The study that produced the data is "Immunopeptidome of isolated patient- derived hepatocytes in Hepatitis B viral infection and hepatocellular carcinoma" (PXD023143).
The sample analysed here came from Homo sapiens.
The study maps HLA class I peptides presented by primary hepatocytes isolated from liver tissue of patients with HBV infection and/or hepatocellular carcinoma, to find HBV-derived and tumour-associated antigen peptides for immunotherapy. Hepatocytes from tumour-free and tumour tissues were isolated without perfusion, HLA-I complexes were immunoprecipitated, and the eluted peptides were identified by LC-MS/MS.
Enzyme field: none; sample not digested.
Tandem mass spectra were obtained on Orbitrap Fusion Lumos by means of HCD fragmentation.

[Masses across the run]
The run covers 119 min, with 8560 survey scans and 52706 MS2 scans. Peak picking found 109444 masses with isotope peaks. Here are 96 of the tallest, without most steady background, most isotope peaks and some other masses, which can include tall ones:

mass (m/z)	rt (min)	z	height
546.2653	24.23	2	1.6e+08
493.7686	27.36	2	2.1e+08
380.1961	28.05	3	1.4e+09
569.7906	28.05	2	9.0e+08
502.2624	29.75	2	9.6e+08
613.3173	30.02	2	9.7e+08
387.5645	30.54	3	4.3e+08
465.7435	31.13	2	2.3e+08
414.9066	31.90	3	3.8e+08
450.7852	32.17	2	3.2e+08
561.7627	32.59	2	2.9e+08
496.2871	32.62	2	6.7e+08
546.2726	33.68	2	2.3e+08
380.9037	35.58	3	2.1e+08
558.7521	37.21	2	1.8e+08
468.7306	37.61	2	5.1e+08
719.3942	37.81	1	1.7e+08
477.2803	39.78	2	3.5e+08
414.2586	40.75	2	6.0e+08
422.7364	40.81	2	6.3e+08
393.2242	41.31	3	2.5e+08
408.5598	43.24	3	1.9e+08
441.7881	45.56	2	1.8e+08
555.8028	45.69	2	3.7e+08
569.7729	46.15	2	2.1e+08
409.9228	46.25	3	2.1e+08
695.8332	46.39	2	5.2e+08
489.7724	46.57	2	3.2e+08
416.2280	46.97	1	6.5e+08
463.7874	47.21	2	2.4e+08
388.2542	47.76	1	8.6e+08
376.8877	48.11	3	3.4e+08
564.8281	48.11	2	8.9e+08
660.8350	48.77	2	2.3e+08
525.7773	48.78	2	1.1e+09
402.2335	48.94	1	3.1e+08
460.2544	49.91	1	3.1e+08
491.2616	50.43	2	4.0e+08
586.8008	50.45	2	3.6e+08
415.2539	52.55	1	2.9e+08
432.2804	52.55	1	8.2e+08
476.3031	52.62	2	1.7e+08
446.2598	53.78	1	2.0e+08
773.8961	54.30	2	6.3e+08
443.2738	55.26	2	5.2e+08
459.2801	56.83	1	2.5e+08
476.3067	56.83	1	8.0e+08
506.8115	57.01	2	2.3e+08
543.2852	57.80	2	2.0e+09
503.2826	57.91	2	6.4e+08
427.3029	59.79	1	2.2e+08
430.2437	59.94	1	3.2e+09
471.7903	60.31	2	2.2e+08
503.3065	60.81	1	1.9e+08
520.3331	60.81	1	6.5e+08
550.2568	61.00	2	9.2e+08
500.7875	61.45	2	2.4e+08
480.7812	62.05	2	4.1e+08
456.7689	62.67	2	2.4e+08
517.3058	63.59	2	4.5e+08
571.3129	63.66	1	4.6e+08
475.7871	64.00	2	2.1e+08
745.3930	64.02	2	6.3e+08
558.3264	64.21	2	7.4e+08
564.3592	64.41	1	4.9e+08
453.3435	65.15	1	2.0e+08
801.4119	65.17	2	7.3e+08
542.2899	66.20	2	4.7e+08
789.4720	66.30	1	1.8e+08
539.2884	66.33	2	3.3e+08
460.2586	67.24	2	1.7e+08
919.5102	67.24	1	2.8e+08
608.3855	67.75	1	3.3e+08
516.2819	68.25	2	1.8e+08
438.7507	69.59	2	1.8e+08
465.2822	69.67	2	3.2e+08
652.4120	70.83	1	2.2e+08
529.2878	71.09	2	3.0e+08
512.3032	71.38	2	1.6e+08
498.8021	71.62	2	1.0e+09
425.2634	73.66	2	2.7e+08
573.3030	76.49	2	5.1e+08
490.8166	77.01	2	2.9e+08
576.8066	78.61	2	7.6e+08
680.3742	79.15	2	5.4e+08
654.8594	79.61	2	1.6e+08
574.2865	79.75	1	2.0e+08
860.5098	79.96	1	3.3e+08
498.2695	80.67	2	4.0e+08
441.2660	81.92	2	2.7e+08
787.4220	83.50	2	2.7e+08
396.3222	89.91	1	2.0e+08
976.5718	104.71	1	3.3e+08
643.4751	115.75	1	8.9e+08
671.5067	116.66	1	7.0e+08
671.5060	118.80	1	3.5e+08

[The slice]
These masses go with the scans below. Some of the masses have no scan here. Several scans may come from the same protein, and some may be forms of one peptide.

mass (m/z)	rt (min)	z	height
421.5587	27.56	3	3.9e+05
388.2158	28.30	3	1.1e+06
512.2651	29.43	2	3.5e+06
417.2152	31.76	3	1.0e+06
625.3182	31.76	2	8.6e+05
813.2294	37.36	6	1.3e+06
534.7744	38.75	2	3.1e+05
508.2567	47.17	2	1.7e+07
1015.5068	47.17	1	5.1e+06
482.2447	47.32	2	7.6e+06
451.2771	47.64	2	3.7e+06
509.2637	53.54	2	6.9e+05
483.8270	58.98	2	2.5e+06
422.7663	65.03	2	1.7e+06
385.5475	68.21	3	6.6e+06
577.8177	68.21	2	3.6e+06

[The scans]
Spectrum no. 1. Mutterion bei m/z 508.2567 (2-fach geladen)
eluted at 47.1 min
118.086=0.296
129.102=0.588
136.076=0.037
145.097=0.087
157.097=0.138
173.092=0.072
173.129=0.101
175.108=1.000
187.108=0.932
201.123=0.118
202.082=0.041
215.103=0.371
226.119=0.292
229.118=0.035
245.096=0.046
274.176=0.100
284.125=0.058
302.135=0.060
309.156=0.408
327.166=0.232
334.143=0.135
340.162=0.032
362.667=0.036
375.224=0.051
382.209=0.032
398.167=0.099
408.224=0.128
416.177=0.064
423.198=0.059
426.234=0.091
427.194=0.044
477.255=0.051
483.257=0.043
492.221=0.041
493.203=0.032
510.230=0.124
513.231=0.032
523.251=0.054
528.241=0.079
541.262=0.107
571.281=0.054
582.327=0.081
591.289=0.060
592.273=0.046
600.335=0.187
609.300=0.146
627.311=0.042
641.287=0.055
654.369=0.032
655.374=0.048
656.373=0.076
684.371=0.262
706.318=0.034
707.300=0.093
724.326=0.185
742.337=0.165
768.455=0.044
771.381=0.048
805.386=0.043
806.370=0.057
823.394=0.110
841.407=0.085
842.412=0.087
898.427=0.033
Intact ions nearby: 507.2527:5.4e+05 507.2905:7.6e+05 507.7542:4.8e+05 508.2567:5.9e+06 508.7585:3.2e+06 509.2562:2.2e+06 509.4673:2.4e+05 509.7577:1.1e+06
Matched peaks: [(118.09, "y(1)"), (175.11, "y(2)"), (274.18, "y(3)"), (375.22, "y(4)"), (600.34, "y(6)"), (215.10, "b(2)"), (302.14, "b(3)"), (416.18, "b(4)"), (513.23, "b(5)"), (641.29, "b(6)"), (742.34, "b(7)"), (841.41, "b(8)"), (898.43, "b(9)"), (157.10, "y(2)-18"), (582.33, "y(6)-18"), (284.13, "b(3)-18"), (398.17, "b(4)-18"), (724.33, "b(7)-18"), (823.39, "b(8)-18"), (187.11, "a(2)"), (173.13, "internal-TV-28"), (201.12, "internal-TV"), (202.08, "internal-SN"), (226.12, "internal-PQ"), (309.16, "internal-PQT-18"), (327.17, "internal-PQT"), (340.16, "internal-NPQ"), (426.23, "internal-PQTV"), (427.19, "internal-SNPQ"), (483.26, "internal-PQTVG"), (842.41, "b(8) 13C")]
Suggested sequence: DVSNPQTVGV
How sure: 0.99
Runners-up: n/a

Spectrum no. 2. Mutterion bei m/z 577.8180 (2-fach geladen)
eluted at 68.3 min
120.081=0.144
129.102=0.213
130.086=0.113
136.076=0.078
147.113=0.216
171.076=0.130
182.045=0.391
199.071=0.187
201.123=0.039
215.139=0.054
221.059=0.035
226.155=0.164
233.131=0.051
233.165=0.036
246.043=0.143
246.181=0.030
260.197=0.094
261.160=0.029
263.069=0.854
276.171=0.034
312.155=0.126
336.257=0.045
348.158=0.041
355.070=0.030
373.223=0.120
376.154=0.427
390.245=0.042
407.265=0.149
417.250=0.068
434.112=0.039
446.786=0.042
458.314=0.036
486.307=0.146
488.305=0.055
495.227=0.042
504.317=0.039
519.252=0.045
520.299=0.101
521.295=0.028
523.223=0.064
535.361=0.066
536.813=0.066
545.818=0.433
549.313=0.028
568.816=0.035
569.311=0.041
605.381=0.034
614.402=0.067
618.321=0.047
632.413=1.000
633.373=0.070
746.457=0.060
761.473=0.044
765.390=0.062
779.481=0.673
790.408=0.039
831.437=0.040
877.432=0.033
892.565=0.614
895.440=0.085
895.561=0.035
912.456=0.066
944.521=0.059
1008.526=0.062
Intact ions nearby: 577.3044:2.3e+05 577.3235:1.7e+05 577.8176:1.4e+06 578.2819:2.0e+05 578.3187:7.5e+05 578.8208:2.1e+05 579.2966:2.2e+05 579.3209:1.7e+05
Matched peaks: [(147.11, "y(1)"), (260.20, "y(2)"), (407.27, "y(3)"), (535.36, "y(4)"), (632.41, "y(5)"), (779.48, "y(6)"), (390.25, "y(6)^2"), (892.57, "y(7)"), (446.79, "y(7)^2"), (520.30, "y(8)^2"), (263.07, "b(2)"), (376.15, "b(3)"), (523.22, "b(4)"), (895.44, "b(7)"), (1008.53, "b(8)"), (129.10, "y(1)-18"), (130.09, "y(1)-17"), (488.31, "y(8)-64^2"), (199.07, "b(2)-64"), (312.16, "b(3)-64"), (831.44, "b(7)-64"), (877.43, "b(7)-18"), (944.52, "b(8)-64"), (348.16, "a(3)"), (495.23, "a(4)"), (545.82, "prec-64^2"), (568.82, "prec-18^2"), (226.16, "internal-PK"), (233.17, "internal-LF-28"), (261.16, "internal-LF"), (276.17, "internal-KF"), (373.22, "internal-FPK"), (486.31, "internal-LFPK"), (120.08, "immonium F")]
Suggested sequence: DM[Oxidation]LFPKFLK
How sure: 0.99
Runners-up: n/a

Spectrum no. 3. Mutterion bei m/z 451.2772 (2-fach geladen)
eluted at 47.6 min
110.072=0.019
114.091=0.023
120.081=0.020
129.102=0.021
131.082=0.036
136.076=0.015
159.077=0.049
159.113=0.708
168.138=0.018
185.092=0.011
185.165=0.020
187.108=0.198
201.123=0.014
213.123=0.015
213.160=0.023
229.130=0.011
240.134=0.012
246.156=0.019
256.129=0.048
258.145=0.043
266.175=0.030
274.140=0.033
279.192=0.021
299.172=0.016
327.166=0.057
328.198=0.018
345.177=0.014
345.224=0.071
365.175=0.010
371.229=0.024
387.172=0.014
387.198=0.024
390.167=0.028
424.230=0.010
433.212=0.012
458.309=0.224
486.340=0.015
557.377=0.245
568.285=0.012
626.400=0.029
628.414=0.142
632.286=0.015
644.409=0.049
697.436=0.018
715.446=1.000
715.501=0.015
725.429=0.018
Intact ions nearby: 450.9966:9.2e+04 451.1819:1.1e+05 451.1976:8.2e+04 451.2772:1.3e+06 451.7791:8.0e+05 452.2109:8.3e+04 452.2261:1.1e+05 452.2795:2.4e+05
Matched peaks: [(246.16, "y(2)"), (345.22, "y(3)"), (458.31, "y(4)"), (557.38, "y(5)"), (279.19, "y(5)^2"), (628.41, "y(6)"), (715.45, "y(7)"), (187.11, "b(2)"), (274.14, "b(3)"), (345.18, "b(4)"), (229.13, "y(2)-17"), (328.20, "y(3)-17"), (697.44, "y(7)-18"), (256.13, "b(3)-18"), (327.17, "b(4)-18"), (159.11, "a(2)"), (131.08, "internal-SA-28"), (159.08, "internal-SA"), (185.17, "internal-VI-28"), (213.16, "internal-VI"), (240.13, "internal-VSA-18"), (258.15, "internal-VSA"), (371.23, "internal-SAVI")]
Suggested sequence: SVSAVIVRA
How sure: 0.99
Runners-up: n/a

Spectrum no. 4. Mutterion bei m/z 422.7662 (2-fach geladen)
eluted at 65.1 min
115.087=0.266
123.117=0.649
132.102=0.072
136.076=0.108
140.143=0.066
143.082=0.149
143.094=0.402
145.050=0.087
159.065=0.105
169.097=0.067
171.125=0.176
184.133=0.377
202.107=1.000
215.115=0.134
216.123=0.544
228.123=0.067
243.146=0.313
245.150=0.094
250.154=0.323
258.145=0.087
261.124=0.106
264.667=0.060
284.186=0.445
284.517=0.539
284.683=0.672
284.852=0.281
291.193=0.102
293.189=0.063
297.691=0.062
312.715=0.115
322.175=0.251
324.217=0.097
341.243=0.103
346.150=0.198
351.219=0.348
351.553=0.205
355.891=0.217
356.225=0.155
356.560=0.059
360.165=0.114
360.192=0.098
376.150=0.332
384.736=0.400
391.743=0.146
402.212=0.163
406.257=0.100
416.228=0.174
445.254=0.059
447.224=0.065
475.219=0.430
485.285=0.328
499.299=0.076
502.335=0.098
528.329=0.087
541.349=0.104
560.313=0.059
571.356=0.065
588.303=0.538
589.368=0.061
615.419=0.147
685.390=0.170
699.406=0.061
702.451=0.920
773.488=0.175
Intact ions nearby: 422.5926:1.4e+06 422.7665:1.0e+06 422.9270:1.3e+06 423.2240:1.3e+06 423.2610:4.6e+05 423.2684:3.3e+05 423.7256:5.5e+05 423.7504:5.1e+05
Matched peaks: [(132.10, "y(1)"), (502.34, "y(4)"), (615.42, "y(5)"), (702.45, "y(6)"), (773.49, "y(7)"), (143.08, "b(2)"), (499.30, "b(5)"), (250.15, "b(5)^2"), (297.69, "b(6)-18^2"), (115.09, "a(2)")]
Suggested sequence: AASLRLTL
How sure: 0.99
Runners-up: n/a

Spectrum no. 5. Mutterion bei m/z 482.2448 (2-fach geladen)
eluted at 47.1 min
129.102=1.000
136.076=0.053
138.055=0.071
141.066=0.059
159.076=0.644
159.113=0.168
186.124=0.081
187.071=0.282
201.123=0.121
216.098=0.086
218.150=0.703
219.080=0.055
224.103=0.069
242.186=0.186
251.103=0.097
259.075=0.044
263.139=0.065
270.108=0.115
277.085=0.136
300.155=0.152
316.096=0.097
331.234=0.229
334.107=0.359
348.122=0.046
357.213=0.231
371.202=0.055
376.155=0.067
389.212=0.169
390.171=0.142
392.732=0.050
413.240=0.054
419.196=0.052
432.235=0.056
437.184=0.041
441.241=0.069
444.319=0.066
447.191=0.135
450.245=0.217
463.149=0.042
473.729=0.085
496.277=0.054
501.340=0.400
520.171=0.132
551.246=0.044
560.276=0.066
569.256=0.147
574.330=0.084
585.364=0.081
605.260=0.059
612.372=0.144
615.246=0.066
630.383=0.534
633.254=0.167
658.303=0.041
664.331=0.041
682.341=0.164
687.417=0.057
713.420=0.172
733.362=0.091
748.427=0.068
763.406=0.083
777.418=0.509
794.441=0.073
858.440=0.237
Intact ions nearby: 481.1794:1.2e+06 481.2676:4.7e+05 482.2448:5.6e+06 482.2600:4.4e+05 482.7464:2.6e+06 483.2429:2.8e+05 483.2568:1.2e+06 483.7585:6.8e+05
Matched peaks: [(218.15, "y(2)"), (331.23, "y(3)"), (444.32, "y(4)"), (501.34, "y(5)"), (630.38, "y(6)"), (777.42, "y(7)"), (389.21, "y(7)^2"), (187.07, "b(2)"), (334.11, "b(3)"), (463.15, "b(4)"), (520.17, "b(5)"), (633.25, "b(6)"), (201.12, "y(2)-17"), (612.37, "y(6)-18"), (713.42, "y(7)-64"), (357.21, "y(7)-64^2"), (270.11, "b(3)-64"), (316.10, "b(3)-18"), (569.26, "b(6)-64"), (615.25, "b(6)-18"), (682.34, "b(7)-64"), (159.08, "a(2)"), (605.26, "a(6)"), (450.25, "prec-64^2"), (473.73, "prec-17^2"), (219.08, "internal-AM[Oxidation]"), (242.19, "internal-LK"), (259.08, "internal-M[Oxidation]E-18"), (277.09, "internal-M[Oxidation]E"), (300.16, "internal-EGL"), (348.12, "internal-AM[Oxidation]E"), (413.24, "internal-EGLL"), (447.19, "internal-M[Oxidation]EGL")]
Suggested sequence: DAM[Oxidation]EGLLKA
How sure: 0.99
Runners-up: n/a

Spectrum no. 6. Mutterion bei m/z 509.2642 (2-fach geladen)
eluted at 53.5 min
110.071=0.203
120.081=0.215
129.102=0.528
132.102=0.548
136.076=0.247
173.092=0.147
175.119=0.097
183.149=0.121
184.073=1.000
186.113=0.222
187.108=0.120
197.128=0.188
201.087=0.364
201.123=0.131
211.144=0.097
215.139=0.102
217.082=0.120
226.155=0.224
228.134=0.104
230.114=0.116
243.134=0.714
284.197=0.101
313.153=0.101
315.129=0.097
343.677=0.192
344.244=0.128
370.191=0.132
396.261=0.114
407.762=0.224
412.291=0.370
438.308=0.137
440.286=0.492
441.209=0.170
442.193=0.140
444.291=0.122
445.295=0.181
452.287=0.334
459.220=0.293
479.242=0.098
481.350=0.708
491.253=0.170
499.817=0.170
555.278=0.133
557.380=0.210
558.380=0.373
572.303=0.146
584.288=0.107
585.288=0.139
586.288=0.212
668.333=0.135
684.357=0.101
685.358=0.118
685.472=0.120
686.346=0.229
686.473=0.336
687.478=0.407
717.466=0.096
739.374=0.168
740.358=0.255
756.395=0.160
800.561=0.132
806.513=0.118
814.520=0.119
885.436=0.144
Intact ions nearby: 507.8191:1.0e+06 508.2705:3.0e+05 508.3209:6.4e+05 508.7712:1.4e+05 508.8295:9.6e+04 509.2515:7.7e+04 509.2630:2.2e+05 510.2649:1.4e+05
Matched peaks: [(132.10, "y(1)"), (230.11, "b(2)"), (459.22, "b(4)"), (572.30, "b(5)"), (686.35, "b(6)"), (243.13, "y(2)-18"), (313.15, "b(3)-18"), (441.21, "b(4)-18"), (442.19, "b(4)-17"), (555.28, "b(5)-17"), (668.33, "b(6)-18"), (739.37, "b(7)-18"), (740.36, "b(7)-17"), (315.13, "internal-NAE")]
Suggested sequence: QTTQINAEL
How sure: 0.95
Runners-up: n/a

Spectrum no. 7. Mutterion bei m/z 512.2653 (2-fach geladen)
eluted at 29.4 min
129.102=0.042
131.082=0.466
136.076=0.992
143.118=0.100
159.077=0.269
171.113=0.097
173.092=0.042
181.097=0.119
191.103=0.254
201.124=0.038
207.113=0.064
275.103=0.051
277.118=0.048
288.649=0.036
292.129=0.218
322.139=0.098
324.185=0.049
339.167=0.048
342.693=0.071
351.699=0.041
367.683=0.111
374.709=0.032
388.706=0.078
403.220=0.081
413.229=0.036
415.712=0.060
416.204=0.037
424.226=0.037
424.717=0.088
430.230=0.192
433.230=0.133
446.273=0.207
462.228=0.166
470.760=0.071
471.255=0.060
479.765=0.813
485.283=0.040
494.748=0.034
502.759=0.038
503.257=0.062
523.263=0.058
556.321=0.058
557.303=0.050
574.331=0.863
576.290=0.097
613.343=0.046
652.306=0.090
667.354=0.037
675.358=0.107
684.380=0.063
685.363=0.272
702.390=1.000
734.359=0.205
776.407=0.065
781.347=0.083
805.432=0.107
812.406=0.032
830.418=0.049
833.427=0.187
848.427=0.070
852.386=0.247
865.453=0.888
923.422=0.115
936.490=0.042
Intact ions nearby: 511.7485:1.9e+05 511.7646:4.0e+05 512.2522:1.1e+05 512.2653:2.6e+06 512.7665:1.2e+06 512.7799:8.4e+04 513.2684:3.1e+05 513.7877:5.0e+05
Matched peaks: [(191.10, "y(2)"), (446.27, "y(4)"), (574.33, "y(5)"), (702.39, "y(6)"), (351.70, "y(6)^2"), (865.45, "y(7)"), (433.23, "y(7)^2"), (936.49, "y(8)"), (159.08, "b(2)"), (322.14, "b(3)"), (734.36, "b(6)"), (367.68, "b(6)^2"), (833.43, "b(7)"), (173.09, "y(2)-18"), (556.32, "y(5)-18"), (557.30, "y(5)-17"), (684.38, "y(6)-18"), (685.36, "y(6)-17"), (342.69, "y(6)-18^2"), (848.43, "y(7)-17"), (424.23, "y(7)-18^2"), (424.72, "y(7)-17^2"), (131.08, "a(2)"), (805.43, "a(7)"), (503.26, "prec-18^2"), (201.12, "internal-VT"), (292.13, "internal-YQ"), (413.23, "internal-QQR"), (485.28, "internal-QRVT"), (576.29, "internal-YQQR"), (136.08, "immonium Y")]
Suggested sequence: SAYQQRVTA
How sure: 0.99
Runners-up: n/a
Likely co-fragmented peptide: VAAEEARNY, charge 2, m/z 511.75; its peaks: b(2) 171.11, y(4) 523.26, y(5) 652.31, y(6) 781.35, y(7) 852.39, y(8) 923.42

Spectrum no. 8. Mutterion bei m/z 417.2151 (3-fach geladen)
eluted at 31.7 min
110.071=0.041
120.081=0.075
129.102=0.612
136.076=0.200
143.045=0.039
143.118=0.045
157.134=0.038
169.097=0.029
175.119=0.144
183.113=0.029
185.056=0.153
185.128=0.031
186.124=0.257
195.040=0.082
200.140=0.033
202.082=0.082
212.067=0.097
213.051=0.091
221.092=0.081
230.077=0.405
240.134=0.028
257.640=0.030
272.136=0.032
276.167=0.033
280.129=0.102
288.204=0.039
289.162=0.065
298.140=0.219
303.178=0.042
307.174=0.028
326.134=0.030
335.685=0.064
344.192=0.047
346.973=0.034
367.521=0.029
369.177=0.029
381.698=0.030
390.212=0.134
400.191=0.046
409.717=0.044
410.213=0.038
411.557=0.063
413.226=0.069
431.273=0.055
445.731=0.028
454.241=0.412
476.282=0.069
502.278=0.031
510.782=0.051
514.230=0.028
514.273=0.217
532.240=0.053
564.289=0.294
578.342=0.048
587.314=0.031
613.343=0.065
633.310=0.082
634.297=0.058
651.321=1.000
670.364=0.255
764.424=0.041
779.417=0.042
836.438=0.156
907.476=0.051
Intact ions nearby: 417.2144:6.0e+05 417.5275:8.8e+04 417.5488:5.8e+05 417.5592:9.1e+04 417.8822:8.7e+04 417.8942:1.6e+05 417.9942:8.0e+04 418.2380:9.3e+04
Matched peaks: [(175.12, "y(1)"), (289.16, "y(2)"), (564.29, "y(4)"), (651.32, "y(5)"), (779.42, "y(6)"), (390.21, "y(6)^2"), (836.44, "y(7)"), (907.48, "y(8)"), (454.24, "y(8)^2"), (510.78, "y(9)^2"), (230.08, "b(2)"), (272.14, "y(2)-17"), (400.19, "y(3)-17"), (633.31, "y(5)-18"), (634.30, "y(5)-17"), (381.70, "y(6)-17^2"), (409.72, "y(7)-18^2"), (410.21, "y(7)-17^2"), (445.73, "y(8)-17^2"), (212.07, "b(2)-18"), (213.05, "b(2)-17"), (326.13, "b(3)-17"), (202.08, "a(2)"), (157.13, "internal-IA-28"), (185.13, "internal-IA"), (186.12, "internal-GK"), (344.19, "internal-AGKS"), (120.08, "immonium F")]
Suggested sequence: DNIAGKSFQNR
How sure: 0.99
Runners-up: n/a

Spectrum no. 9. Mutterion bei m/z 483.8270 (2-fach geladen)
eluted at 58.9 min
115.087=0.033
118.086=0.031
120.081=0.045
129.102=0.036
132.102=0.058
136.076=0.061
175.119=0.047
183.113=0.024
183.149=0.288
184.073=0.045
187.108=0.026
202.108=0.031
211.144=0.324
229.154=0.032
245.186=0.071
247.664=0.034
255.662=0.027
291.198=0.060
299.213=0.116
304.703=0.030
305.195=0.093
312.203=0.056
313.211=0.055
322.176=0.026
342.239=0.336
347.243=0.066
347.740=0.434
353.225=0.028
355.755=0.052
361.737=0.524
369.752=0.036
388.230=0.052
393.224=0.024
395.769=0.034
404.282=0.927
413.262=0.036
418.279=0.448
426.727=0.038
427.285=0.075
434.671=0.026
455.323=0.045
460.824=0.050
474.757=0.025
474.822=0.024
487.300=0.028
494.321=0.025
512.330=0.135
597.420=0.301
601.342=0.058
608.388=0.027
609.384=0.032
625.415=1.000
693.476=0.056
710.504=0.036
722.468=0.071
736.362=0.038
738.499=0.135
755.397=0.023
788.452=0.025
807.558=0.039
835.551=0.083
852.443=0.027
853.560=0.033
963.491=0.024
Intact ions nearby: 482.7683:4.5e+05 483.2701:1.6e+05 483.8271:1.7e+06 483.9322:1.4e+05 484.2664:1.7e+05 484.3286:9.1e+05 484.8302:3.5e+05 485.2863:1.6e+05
Matched peaks: [(132.10, "y(1)"), (245.19, "y(2)"), (342.24, "y(3)"), (455.32, "y(4)"), (413.26, "b(3)"), (512.33, "b(4)"), (625.42, "b(5)"), (313.21, "b(5)^2"), (722.47, "b(6)"), (361.74, "b(6)^2"), (835.55, "b(7)"), (418.28, "b(7)^2"), (494.32, "b(4)-18"), (247.66, "b(4)-18^2"), (608.39, "b(5)-17"), (353.23, "b(6)-17^2"), (597.42, "a(5)"), (807.56, "a(7)"), (474.82, "prec-18^2"), (183.15, "internal-LP-28"), (211.14, "internal-LP")]
Suggested sequence: RQKVLPLL
How sure: 0.50
Runners-up: QKRVIPLI (prob. 0.45)
Different peptides fit this precursor.

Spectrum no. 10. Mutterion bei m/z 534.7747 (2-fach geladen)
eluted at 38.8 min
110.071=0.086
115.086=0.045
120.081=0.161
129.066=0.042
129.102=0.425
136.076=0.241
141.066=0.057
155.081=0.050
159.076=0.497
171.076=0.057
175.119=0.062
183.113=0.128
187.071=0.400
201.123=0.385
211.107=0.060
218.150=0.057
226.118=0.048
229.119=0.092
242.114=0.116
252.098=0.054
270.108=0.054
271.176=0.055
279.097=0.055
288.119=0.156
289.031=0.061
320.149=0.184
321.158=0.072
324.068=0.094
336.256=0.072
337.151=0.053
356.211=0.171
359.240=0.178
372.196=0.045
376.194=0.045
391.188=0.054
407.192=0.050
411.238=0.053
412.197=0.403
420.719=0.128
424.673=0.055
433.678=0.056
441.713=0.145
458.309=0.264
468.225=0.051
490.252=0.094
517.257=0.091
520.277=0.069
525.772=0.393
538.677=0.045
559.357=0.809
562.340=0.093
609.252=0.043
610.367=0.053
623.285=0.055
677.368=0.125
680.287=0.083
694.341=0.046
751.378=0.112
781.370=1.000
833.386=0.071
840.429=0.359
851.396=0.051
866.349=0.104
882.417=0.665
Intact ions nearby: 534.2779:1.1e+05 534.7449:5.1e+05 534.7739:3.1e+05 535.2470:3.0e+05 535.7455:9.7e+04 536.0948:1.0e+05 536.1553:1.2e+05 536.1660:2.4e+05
Matched peaks: [(218.15, "y(2)"), (321.16, "y(3)"), (562.34, "y(5)"), (677.37, "y(6)"), (840.43, "y(7)"), (420.72, "y(7)^2"), (229.12, "b(2)"), (851.40, "b(7)"), (490.25, "b(8)^2"), (211.11, "b(2)-18"), (833.39, "b(7)-18"), (201.12, "a(2)"), (525.77, "prec-18^2"), (407.19, "internal-YDK"), (520.28, "internal-YDKI"), (136.08, "immonium Y")]
Suggested sequence: EVYDKICKA
How sure: 0.95
Runners-up: n/a

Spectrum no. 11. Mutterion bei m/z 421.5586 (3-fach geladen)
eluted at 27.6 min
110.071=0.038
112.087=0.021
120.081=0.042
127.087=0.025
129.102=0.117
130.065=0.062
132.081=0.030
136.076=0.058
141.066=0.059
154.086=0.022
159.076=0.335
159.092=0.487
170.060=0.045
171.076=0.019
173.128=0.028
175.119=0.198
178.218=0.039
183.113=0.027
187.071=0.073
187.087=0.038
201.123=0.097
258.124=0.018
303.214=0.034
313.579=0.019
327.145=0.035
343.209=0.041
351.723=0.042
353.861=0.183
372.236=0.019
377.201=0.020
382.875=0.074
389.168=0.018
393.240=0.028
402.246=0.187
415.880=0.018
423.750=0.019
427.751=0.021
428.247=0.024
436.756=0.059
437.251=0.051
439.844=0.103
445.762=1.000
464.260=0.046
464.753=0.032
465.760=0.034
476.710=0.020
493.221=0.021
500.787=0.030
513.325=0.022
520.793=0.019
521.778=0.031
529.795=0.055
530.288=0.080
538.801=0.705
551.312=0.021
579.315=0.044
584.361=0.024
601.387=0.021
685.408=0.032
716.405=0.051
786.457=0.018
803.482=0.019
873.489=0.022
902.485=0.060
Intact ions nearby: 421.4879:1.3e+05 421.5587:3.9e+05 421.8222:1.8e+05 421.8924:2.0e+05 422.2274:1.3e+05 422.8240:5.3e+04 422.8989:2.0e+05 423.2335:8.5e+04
Matched peaks: [(175.12, "y(1)"), (303.21, "y(2)"), (601.39, "y(5)"), (351.72, "y(6)^2"), (803.48, "y(7)"), (402.25, "y(7)^2"), (445.76, "y(8)^2"), (538.80, "y(9)^2"), (187.07, "b(2)"), (513.33, "y(4)-17"), (584.36, "y(5)-17"), (685.41, "y(6)-17"), (343.21, "y(6)-17^2"), (786.46, "y(7)-17"), (393.24, "y(7)-18^2"), (873.49, "y(8)-17"), (436.76, "y(8)-18^2"), (437.25, "y(8)-17^2"), (529.80, "y(9)-18^2"), (530.29, "y(9)-17^2"), (159.08, "a(2)"), (415.88, "prec-17^3"), (258.12, "internal-AW"), (112.09, "immonium R-17"), (159.09, "immonium W")]
Suggested sequence: DAWSTTAARKR
How sure: 0.99
Runners-up: n/a

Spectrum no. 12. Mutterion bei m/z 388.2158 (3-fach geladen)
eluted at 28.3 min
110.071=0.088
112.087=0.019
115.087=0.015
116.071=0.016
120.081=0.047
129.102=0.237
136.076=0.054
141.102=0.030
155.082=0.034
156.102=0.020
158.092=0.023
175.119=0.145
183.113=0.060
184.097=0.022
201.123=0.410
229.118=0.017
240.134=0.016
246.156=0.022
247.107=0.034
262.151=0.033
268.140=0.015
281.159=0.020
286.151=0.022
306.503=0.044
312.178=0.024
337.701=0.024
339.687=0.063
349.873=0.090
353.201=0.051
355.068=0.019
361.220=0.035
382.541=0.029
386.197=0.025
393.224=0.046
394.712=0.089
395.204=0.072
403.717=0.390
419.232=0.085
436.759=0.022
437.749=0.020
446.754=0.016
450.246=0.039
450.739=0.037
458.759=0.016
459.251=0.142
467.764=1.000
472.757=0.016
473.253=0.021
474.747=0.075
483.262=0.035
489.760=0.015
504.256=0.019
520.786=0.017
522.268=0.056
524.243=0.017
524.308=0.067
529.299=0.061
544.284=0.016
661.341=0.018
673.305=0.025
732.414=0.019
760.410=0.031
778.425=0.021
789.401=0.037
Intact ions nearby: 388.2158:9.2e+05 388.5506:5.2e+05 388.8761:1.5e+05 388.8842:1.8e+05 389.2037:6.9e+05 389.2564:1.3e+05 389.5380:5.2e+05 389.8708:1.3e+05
Matched peaks: [(175.12, "y(1)"), (246.16, "y(2)"), (393.22, "y(3)"), (522.27, "y(4)"), (339.69, "y(5)^2"), (403.72, "y(6)^2"), (467.76, "y(7)^2"), (312.18, "y(7)^3"), (524.31, "y(8)^2"), (349.87, "y(8)^3"), (229.12, "b(2)"), (158.09, "y(1)-17"), (504.26, "y(4)-18"), (661.34, "y(5)-17"), (789.40, "y(6)-17"), (394.71, "y(6)-18^2"), (395.20, "y(6)-17^2"), (458.76, "y(7)-18^2"), (201.12, "a(2)"), (382.54, "prec-17^3"), (268.14, "internal-RE-18"), (286.15, "internal-RE"), (112.09, "immonium R-17"), (120.08, "immonium F")]
Suggested sequence: DLKQREFAR
How sure: 0.99
Runners-up: n/a

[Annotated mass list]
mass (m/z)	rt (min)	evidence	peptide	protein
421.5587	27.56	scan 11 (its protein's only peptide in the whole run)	DAWSTTAARKR	RTEL1 (rests on one peptide)
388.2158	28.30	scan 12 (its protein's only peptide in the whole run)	DLKQREFAR	GPATCH8 (rests on one peptide)
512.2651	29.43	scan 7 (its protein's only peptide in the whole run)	SAYQQRVTA	GCC2 (rests on one peptide)
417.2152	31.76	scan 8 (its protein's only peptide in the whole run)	DNIAGKSFQNR	GNPTAB (rests on one peptide)
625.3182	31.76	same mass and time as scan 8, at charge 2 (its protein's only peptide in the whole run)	DNIAGKSFQNR	GNPTAB (rests on one peptide)
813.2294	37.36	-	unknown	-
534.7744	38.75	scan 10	EVYDKICKA	DHCR24
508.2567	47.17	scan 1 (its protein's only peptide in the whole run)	DVSNPQTVGV	SNX3 (rests on one peptide)
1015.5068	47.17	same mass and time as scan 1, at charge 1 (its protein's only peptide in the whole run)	DVSNPQTVGV	SNX3 (rests on one peptide)
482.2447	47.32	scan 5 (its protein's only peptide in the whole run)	DAM[Oxidation]EGLLKA	PPP1R12C (rests on one peptide)
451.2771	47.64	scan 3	SVSAVIVRA	SEL1L3
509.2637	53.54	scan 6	QTTQINAEL	OXNAD1
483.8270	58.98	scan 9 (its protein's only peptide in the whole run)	RQKVLPLL (uncertain)	SMG8, if the peptide is right (rests on one peptide)
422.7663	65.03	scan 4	AASLRLTL	OXNAD1
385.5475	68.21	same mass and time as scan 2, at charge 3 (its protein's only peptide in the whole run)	DM[Oxidation]LFPKFLK	RUSF1 (rests on one peptide)
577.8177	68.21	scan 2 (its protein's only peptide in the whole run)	DM[Oxidation]LFPKFLK	RUSF1 (rests on one peptide)

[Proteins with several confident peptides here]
- Scans 4 and 6: 2 peptides of Oxidoreductase NAD-binding domain-containing protein 1 (OXNAD1, Q96HP4). These scans cover residues 23-30 and 248-256 of its 312 residues.